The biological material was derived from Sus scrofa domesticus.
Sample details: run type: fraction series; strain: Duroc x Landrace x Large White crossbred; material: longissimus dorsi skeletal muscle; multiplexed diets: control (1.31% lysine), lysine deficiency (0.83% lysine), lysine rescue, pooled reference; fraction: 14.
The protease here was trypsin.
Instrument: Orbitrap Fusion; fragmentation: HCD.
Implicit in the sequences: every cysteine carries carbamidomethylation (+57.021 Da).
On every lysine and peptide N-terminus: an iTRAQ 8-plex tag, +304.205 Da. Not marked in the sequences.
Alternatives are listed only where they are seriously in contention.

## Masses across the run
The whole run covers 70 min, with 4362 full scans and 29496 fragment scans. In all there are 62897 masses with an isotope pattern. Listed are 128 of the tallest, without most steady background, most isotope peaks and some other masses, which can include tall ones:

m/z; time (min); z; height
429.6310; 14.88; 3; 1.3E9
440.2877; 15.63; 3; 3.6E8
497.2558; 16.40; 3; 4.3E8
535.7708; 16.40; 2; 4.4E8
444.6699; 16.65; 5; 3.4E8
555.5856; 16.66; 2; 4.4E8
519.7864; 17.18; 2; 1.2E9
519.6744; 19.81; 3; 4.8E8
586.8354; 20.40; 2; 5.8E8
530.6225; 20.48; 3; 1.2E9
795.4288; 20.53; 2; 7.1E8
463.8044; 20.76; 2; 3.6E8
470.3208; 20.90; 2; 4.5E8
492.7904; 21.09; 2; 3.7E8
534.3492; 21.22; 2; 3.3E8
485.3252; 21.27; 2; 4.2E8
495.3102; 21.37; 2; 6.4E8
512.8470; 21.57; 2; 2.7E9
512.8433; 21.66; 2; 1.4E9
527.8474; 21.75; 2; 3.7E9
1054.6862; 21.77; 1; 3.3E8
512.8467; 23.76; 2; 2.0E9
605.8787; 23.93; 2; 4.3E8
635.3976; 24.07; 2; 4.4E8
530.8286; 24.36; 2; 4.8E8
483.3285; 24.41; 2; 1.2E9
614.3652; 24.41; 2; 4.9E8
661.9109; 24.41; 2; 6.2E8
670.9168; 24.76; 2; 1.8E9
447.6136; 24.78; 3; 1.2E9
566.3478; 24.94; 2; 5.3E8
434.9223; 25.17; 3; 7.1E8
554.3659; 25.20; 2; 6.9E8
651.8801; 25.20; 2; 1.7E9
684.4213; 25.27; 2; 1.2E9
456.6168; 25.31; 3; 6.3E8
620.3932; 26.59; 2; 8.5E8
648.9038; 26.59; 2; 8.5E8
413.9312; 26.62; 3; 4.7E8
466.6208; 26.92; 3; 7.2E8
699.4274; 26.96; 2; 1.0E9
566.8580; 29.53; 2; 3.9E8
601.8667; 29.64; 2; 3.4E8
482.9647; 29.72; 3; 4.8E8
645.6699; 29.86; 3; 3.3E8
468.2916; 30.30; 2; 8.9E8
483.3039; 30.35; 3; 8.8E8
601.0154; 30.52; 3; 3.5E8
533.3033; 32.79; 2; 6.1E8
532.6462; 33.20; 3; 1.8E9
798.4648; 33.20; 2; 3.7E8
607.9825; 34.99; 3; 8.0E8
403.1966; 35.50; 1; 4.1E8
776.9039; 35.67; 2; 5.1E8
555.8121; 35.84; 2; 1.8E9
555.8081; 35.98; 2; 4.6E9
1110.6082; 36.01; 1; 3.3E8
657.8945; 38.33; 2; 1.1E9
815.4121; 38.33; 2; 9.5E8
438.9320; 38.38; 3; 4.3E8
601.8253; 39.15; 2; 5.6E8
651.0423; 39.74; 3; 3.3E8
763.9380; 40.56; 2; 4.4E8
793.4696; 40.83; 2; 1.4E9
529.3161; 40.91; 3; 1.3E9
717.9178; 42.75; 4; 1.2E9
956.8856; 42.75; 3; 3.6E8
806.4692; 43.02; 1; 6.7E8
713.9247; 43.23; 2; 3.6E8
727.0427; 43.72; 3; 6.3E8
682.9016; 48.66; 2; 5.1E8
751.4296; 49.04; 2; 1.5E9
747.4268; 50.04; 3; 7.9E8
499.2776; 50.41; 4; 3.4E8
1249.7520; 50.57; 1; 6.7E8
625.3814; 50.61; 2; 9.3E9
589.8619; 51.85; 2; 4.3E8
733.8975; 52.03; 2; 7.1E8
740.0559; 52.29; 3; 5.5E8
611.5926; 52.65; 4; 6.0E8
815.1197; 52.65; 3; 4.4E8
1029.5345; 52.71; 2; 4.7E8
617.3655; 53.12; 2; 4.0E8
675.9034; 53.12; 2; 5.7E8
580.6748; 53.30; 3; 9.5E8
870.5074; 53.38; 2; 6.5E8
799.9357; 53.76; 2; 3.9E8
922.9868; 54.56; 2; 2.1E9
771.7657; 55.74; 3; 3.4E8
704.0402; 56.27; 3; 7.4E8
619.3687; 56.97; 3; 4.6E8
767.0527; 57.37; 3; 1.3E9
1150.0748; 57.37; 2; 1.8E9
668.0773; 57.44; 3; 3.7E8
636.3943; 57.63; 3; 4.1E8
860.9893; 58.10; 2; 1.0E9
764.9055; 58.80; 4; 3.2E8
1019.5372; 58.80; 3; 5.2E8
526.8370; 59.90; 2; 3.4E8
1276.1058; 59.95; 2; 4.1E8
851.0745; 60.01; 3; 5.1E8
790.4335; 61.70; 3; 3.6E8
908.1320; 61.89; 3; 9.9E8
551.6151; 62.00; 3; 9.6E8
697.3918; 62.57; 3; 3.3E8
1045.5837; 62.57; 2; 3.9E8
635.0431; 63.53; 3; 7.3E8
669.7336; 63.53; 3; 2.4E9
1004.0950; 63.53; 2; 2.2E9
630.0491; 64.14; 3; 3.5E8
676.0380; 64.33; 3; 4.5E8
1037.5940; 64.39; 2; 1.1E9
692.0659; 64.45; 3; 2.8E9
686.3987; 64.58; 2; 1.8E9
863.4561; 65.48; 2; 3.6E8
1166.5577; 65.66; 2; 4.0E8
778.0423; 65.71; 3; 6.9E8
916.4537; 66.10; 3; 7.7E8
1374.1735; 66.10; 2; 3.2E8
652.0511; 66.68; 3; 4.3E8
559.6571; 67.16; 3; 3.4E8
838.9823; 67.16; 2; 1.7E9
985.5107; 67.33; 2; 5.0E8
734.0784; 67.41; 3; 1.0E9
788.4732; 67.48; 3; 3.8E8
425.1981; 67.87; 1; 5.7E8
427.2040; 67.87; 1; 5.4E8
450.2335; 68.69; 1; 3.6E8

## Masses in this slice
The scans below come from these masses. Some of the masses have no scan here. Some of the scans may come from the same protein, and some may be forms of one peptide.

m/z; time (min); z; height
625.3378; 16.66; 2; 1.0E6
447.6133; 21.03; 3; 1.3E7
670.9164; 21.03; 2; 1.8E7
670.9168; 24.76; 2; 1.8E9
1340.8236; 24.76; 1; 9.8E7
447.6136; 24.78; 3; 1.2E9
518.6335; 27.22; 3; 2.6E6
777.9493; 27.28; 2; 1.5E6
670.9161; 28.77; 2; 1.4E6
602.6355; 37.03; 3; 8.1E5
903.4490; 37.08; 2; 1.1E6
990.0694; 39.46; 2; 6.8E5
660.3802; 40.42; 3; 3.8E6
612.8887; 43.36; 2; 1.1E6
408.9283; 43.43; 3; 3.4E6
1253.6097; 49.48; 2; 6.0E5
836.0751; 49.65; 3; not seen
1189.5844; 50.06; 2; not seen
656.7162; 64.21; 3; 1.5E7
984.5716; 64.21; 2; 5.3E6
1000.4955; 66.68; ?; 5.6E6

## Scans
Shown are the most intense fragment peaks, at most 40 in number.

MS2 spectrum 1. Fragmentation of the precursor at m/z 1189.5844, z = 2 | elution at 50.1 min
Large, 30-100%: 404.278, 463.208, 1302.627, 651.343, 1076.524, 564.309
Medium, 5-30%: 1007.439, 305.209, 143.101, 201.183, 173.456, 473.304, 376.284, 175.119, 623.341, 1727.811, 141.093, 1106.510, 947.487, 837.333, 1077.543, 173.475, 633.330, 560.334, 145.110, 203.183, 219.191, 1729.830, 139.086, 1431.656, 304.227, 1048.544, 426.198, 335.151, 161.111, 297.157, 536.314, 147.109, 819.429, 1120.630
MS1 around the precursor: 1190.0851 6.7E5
Interpreted peaks: 175.119 [y1 +R], 335.151 [y2 +C], 463.208 [y3 +Q], 837.333 [y6 +CVD], 1007.439 [y8 +GI], 1106.510 [y9 +V], 1302.627 [y11 +PV], 1431.656 [y12 +E], 1727.811 [y15 +PAQ], 404.278 [b1 +V], 564.309 [b2 +C], 651.343 [b3 +S], 819.429 [b5 +PA], 947.487 [b6 +Q], 1076.524 [b7 +E], 633.330 [b3-H2O], 376.284 [a1], 536.314 [a2], 623.341 [a3], 1048.544 [a7], 297.157 [internal PAQ], 426.198 [internal PAQE]
Possible identities:
1) VCSPAQEPVVGICVDQCR [99%]

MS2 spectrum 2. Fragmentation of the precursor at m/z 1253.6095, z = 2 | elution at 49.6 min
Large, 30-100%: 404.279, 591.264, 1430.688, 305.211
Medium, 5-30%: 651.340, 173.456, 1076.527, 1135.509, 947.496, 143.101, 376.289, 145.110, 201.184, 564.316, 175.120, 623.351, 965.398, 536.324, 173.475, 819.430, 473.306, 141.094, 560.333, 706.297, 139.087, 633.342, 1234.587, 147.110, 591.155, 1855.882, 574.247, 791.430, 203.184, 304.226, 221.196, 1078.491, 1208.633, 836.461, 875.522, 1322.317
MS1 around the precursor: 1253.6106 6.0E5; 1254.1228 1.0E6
Interpreted peaks: 175.120 [y1 +R], 591.264 [y4 +QCQ], 706.297 [y5 +D], 965.398 [y7 +CV], 1078.491 [y8 +I], 1135.509 [y9 +G], 1234.587 [y10 +V], 1430.688 [y12 +PV], 1855.882 [y16], 404.279 [b1 +V], 564.316 [b2 +C], 651.340 [b3 +S], 819.430 [b5 +PA], 947.496 [b6 +Q], 1076.527 [b7 +E], 574.247 [y4-NH3], 633.342 [b3-H2O], 376.289 [a1], 536.324 [a2], 623.351 [a3]
Possible identities:
1) VCSPAQEPVVGICVDQCQR [99%]

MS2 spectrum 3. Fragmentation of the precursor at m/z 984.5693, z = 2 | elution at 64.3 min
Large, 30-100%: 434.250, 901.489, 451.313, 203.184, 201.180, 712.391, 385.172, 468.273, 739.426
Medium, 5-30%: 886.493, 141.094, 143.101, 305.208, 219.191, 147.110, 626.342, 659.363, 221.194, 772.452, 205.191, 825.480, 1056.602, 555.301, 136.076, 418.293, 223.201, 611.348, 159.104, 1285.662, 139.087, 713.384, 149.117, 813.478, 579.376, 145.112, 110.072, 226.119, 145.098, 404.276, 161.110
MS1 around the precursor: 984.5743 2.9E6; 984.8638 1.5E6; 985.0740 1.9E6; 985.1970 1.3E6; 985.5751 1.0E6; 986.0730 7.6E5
Interpreted peaks: 451.313 [y1 +K], 579.376 [y3 +GA], 813.478 [y5 +AY], 468.273 [b1 +Y], 555.301 [b2 +S], 626.342 [b3 +A], 739.426 [b4 +L], 886.493 [b5 +F], 1056.602 [b7 +LG], 136.076 [immonium Y]
Possible identities:
1) YSALFLGVAYGAK [99%]

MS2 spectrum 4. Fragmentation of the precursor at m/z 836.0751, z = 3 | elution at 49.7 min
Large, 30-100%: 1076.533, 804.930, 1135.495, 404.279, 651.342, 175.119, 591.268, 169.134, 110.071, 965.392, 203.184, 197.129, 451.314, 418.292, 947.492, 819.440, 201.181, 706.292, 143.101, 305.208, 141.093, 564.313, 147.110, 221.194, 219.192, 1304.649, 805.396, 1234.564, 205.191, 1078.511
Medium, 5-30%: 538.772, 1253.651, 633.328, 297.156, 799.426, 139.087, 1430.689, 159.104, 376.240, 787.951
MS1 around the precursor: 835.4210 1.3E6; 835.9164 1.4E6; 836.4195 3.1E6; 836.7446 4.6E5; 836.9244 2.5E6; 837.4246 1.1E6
The same neutral mass as scan 2, at another charge and at about the same time. Shared peaks include that scan's b7, y1, y4, y5, y7, y9, y10 and y12.
Interpreted peaks: 175.119 [y1 +R], 591.268 [y4 +QCQ], 706.292 [y5 +D], 965.392 [y7 +CV], 1135.495 [y9 +GI], 1234.564 [y10 +V], 1430.689 [y12 +PV], 404.279 [b1 +V], 564.313 [b2 +C], 651.342 [b3 +S], 819.440 [b5 +PA], 947.492 [b6 +Q], 1076.533 [b7 +E], 633.328 [b3-H2O], 169.134 [internal PV-CO], 197.129 [internal PV], 297.156 [internal PAQ]
Possible identities:
1) VCSPAQEPVVGICVDQCQR [99%]

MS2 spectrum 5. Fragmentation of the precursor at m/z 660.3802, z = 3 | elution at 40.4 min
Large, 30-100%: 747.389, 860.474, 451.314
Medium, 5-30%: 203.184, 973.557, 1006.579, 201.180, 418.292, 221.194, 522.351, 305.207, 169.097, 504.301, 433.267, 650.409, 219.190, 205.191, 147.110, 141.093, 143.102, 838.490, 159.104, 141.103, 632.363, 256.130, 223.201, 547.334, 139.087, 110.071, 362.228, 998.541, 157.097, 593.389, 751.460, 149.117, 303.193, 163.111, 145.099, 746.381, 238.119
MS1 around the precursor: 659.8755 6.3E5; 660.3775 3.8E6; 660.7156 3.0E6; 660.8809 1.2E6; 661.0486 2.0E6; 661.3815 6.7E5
Interpreted peaks: 451.314 [y1 +K], 522.351 [y2 +A], 593.389 [y3 +A], 650.409 [y4 +G], 751.460 [y5 +T], 838.490 [y6 +S], 1006.579 [y8 +PA], 362.228 [b1 +G], 433.267 [b2 +A], 504.301 [b3 +A], 632.363 [b4 +Q], 747.389 [b5 +N[Deamidated]], 860.474 [b6 +I], 973.557 [b7 +I], 141.103 [internal PA-CO], 169.097 [internal PA], 238.119 [internal PAS-H2O], 256.130 [internal PAS]
Possible identities:
1) GAAQN[Deamidated]IIPASTGAAK [99%]

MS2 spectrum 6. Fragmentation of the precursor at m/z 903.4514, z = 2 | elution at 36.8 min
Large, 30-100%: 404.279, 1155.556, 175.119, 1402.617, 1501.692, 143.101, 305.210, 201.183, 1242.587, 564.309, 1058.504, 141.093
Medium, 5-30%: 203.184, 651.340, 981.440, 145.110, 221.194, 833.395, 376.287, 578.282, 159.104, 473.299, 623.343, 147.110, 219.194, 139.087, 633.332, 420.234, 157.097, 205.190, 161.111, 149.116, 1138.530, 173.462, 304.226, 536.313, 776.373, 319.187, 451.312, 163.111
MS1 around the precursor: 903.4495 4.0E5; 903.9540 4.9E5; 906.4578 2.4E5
Interpreted peaks: 175.119 [y1 +R], 776.373 [y7], 833.395 [y8 +G], 1058.504 [y10 +PQ], 1155.556 [y11 +P], 578.282 [y11^2+], 1242.587 [y12 +S], 1402.617 [y13 +C], 404.279 [b1 +V], 564.309 [b2 +C], 651.340 [b3 +S], 1138.530 [y11-NH3], 633.332 [b3-H2O], 376.287 [a1], 536.313 [a2], 623.343 [a3], 305.210 [intact tag]
Possible identities:
1) VCSPPQGGGLCVDR [99%]

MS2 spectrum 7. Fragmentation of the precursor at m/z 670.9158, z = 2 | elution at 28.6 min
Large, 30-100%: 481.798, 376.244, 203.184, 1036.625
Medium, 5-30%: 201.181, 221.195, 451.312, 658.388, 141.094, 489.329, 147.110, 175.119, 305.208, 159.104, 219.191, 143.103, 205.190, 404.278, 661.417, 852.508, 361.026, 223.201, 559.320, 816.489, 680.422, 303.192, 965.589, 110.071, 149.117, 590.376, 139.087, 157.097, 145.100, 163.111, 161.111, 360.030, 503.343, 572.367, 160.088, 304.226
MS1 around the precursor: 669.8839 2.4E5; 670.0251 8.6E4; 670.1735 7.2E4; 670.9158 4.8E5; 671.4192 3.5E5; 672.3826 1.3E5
Interpreted peaks: 451.312 [y1 +K], 680.422 [y3 +TQ], 852.508 [y5 +TA], 965.589 [y6 +I], 376.244 [b1 +A], 489.329 [b2 +I], 590.376 [b3 +T], 661.417 [b4 +A], 572.367 [b3-H2O]
Possible identities:
1) AITATQK [98%]

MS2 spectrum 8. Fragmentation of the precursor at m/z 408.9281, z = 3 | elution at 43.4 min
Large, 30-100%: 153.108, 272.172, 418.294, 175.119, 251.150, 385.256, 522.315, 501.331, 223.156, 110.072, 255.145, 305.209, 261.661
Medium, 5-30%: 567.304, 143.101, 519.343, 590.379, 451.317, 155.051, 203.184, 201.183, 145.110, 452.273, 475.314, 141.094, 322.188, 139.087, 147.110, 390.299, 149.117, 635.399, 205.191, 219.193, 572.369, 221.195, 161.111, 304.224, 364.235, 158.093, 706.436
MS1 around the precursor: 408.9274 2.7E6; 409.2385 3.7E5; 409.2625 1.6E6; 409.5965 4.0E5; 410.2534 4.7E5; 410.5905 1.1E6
Interpreted peaks: 175.119 [y1 +R], 272.172 [y2 +P], 385.256 [y3 +L], 522.315 [y4 +H], 261.661 [y4^2+], 635.399 [y5 +L], 706.436 [y6 +A], 418.294 [b1 +I], 519.343 [b2 +T], 590.379 [b3 +A], 158.093 [y1-NH3], 255.145 [y2-NH3], 501.331 [b2-H2O], 572.369 [b3-H2O], 390.299 [a1], 223.156 [internal LH-CO], 251.150 [internal LH], 322.188 [internal ALH], 364.235 [internal LHL], 110.072 [immonium H]
Possible identities:
1) ITALHLPR [99%]

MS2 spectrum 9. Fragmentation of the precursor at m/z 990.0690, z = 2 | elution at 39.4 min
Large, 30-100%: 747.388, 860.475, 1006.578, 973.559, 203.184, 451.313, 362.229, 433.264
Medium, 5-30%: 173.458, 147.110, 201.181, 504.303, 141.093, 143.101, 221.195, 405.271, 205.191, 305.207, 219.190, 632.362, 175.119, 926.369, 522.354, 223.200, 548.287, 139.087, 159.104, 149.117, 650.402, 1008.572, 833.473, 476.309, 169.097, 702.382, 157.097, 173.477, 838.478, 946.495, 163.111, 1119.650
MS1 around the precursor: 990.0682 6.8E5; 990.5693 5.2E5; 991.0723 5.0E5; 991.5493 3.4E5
The same neutral mass as scan 5, in a different charge state. The peaks in common include scan 5's b5, b6, b7, y1, y2, y4, y6 and y8.
Interpreted peaks: 451.313 [y1 +K], 522.354 [y2 +A], 650.402 [y4 +GA], 838.478 [y6 +ST], 1006.578 [y8 +PA], 1119.650 [y9 +I], 362.229 [b1 +G], 433.264 [b2 +A], 504.303 [b3 +A], 632.362 [b4 +Q], 747.388 [b5 +N[Deamidated]], 860.475 [b6 +I], 973.559 [b7 +I], 405.271 [a2], 476.309 [a3], 169.097 [internal PA], 305.207 [intact tag]
Possible identities:
1) GAAQN[Deamidated]IIPASTGAAK [99%]

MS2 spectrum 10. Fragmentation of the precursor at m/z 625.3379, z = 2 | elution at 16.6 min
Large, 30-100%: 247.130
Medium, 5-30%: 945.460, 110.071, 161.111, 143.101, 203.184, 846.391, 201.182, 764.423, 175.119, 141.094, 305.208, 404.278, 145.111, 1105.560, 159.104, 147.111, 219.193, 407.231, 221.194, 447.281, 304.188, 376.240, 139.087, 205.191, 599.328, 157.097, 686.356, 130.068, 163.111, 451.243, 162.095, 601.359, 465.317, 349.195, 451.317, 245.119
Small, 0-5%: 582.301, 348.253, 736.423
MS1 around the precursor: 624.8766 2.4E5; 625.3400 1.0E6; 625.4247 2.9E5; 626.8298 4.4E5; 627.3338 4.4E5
Interpreted peaks: 175.119 [y1 +R], 599.328 [y5], 686.356 [y6 +S], 846.391 [y7 +C], 404.278 [b1 +V], 582.301 [y5-NH3]
Possible identities:
1) VCSPAQQR [90%]

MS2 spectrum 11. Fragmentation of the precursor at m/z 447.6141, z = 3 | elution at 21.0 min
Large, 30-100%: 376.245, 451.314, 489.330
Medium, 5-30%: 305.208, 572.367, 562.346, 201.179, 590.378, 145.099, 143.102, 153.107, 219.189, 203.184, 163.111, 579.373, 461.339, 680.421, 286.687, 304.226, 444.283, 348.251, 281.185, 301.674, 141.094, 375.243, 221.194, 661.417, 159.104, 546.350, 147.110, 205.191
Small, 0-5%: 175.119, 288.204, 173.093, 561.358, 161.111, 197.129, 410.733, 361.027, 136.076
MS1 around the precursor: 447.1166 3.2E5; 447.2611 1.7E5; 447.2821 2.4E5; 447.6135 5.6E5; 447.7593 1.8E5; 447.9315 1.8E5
The same neutral mass as scan 7, at another charge, but 8 min earlier. Recurring here: that scan's b1, b2, b3, b4, y1 and y3.
Interpreted peaks: 451.314 [y1 +K], 579.373 [y2 +Q], 680.421 [y3 +T], 376.245 [b1 +A], 489.330 [b2 +I], 590.378 [b3 +T], 661.417 [b4 +A], 562.346 [y2-NH3], 572.367 [b3-H2O], 348.251 [a1], 461.339 [a2], 173.093 [internal TA]
Possible identities:
1) AITATQK [99%]

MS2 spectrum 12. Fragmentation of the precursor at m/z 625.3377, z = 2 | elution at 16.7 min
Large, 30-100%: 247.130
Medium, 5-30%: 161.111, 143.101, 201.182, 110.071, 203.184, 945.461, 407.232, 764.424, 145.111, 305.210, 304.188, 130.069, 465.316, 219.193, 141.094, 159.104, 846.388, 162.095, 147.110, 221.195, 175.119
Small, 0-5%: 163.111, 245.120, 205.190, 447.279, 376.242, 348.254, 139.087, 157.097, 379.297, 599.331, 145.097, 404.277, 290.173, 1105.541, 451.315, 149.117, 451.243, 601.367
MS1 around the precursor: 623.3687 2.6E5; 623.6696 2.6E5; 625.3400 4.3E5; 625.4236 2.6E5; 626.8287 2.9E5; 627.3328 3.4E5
Same precursor as scan 10 and at about the same time. The peaks in common include scan 10's b1, y1, y5 and y7.
Interpreted peaks: 175.119 [y1 +R], 599.331 [y5], 846.388 [y7 +CS], 404.277 [b1 +V], 305.210 [intact tag]
Possible identities:
1) VCSPAQQR [90%]

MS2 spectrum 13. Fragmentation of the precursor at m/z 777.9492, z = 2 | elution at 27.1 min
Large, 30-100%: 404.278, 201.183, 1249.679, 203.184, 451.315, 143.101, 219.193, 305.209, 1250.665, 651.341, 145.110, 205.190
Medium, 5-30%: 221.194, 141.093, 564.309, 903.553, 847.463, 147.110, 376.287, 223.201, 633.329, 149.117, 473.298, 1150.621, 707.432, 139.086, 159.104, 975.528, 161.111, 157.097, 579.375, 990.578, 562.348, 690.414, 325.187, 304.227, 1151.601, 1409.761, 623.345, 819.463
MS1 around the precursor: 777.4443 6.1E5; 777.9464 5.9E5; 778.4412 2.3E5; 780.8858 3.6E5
Interpreted peaks: 451.315 [y1 +K], 579.375 [y2 +Q], 707.432 [y3 +Q], 903.553 [y5 +PV], 990.578 [y6 +S], 1150.621 [y7 +C], 404.278 [b1 +V], 564.309 [b2 +C], 651.341 [b3 +S], 847.463 [b5 +PV], 975.528 [b6 +Q], 562.348 [y2-NH3], 690.414 [y3-NH3], 633.329 [b3-H2O], 376.287 [a1], 623.345 [a3], 819.463 [a5], 325.187 [internal PVQ], 305.209 [intact tag]
Possible identities:
1) VCSPVQQK with an M+1 precursor [99%]

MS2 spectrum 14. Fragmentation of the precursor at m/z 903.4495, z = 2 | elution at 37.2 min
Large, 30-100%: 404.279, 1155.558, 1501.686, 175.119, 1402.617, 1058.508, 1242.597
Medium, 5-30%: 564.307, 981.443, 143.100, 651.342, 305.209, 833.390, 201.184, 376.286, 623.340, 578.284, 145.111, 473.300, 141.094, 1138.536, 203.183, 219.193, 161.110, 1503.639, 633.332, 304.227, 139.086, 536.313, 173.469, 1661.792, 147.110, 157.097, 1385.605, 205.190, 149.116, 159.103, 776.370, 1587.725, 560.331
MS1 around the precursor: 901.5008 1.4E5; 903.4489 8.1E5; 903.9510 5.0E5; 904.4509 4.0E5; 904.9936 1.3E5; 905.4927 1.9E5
Same precursor as scan 6 and at about the same time. Recurring here: that scan's y1, y7, y8, y10, y11, y11^2+, y12 and y13.
Interpreted peaks: 175.119 [y1 +R], 776.370 [y7], 833.390 [y8 +G], 1058.508 [y10 +PQ], 1155.558 [y11 +P], 578.284 [y11^2+], 1242.597 [y12 +S], 1402.617 [y13 +C], 404.279 [b1 +V], 564.307 [b2 +C], 651.342 [b3 +S], 1138.536 [y11-NH3], 1385.605 [y13-NH3], 633.332 [b3-H2O], 376.286 [a1], 536.313 [a2], 623.340 [a3]
Possible identities:
1) VCSPPQGGGLCVDR [99%]

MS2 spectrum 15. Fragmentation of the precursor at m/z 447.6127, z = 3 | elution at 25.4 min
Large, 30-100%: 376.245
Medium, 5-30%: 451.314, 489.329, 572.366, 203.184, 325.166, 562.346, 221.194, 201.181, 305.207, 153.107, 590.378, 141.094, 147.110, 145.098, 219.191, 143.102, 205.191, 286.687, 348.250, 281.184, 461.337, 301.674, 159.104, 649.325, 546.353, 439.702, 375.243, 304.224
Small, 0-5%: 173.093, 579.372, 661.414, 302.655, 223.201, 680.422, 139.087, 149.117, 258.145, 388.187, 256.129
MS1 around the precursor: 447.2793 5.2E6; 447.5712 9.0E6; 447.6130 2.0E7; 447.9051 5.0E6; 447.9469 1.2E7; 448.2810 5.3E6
The same neutral mass as scan 7, in a different charge state, but 3 min earlier. The peaks in common include scan 7's b1, b2, b3, b4, y1 and y3.
Interpreted peaks: 451.314 [y1 +K], 579.372 [y2 +Q], 680.422 [y3 +T], 376.245 [b1 +A], 489.329 [b2 +I], 590.378 [b3 +T], 661.414 [b4 +A], 562.346 [y2-NH3], 572.366 [b3-H2O], 348.250 [a1], 461.337 [a2], 173.093 [internal TA]
Possible identities:
1) AITATQK [99%]

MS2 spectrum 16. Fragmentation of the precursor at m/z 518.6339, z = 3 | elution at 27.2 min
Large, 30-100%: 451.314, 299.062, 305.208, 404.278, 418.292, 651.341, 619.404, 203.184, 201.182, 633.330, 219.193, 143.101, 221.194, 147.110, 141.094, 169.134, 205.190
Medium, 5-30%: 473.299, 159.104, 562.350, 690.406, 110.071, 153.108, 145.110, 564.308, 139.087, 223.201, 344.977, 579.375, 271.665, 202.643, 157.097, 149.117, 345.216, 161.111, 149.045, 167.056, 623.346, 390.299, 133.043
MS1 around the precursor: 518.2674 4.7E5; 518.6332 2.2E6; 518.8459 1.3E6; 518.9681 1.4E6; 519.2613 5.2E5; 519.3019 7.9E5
Interpreted peaks: 451.314 [y1 +K], 579.375 [y2 +Q], 404.278 [b1 +V], 564.308 [b2 +C], 651.341 [b3 +S], 562.350 [y2-NH3], 690.406 [y3-NH3], 633.330 [b3-H2O], 623.346 [a3], 133.043 [immonium C(cam)], 305.208 [intact tag]
Possible identities:
1) VCSPVQQK [80%]

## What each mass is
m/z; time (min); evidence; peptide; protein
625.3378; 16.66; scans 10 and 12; VCSPAQQR; Keratin-associated protein 10-4-like isoform X6 (A0A480VNW9) (or a close relative)
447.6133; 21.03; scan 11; AITATQK; GAPDH
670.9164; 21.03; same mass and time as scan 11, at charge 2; AITATQK; GAPDH
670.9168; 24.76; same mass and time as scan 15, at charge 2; AITATQK; GAPDH
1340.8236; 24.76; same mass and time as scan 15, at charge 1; AITATQK; GAPDH
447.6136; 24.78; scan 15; AITATQK; GAPDH
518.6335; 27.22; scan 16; VCSPVQQK (uncertain); Keratin-associated protein 10-4-like isoform X6 (A0A480VNW9) (or a close relative), if the peptide is right
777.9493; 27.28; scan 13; VCSPVQQK with an M+1 precursor; Keratin-associated protein 10-4-like isoform X6 (A0A480VNW9) (or a close relative)
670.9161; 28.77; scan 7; AITATQK; GAPDH
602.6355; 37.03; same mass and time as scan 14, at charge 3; VCSPPQGGGLCVDR; Keratin-associated protein 10-4-like isoform X6 (A0A480VNW9) (or a close relative)
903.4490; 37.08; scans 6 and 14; VCSPPQGGGLCVDR; Keratin-associated protein 10-4-like isoform X6 (A0A480VNW9) (or a close relative)
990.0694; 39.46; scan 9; GAAQN[Deamidated]IIPASTGAAK; GAPDH
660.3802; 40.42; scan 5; GAAQN[Deamidated]IIPASTGAAK; GAPDH
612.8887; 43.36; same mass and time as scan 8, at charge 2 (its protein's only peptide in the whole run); ITALHLPR; Serpin domain-containing protein (A0A8D0PGG6) (rests on one peptide)
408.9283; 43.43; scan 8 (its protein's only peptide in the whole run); ITALHLPR; Serpin domain-containing protein (A0A8D0PGG6) (rests on one peptide)
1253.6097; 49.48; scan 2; VCSPAQEPVVGICVDQCQR; a variant or close relative of Keratin-associated protein 10-4-like isoform X6 (A0A480VNW9)
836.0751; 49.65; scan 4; VCSPAQEPVVGICVDQCQR; a variant or close relative of Keratin-associated protein 10-4-like isoform X6 (A0A480VNW9)
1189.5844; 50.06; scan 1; VCSPAQEPVVGICVDQCR; Keratin-associated protein 10-4-like isoform X6 (A0A480VNW9) (or a close relative)
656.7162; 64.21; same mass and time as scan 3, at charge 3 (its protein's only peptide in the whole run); YSALFLGVAYGAK; ATP5ME (rests on one peptide)
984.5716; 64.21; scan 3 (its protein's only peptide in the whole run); YSALFLGVAYGAK; ATP5ME (rests on one peptide)
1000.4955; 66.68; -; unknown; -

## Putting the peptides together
- Scans 1, 2, 4, 6, 10, 12, 13 and 14: 5 peptides of Keratin-associated protein 10-4-like isoform X6 (A0A480VNW9) or of its close relatives. Scan 16 may belong here too.
- Scans 5, 7, 9, 11 and 15: 2 peptides of Glyceraldehyde-3-phosphate dehydrogenase (GAPDH, P00355). These scans cover residues 178-184 and 199-213 of its 333 residues.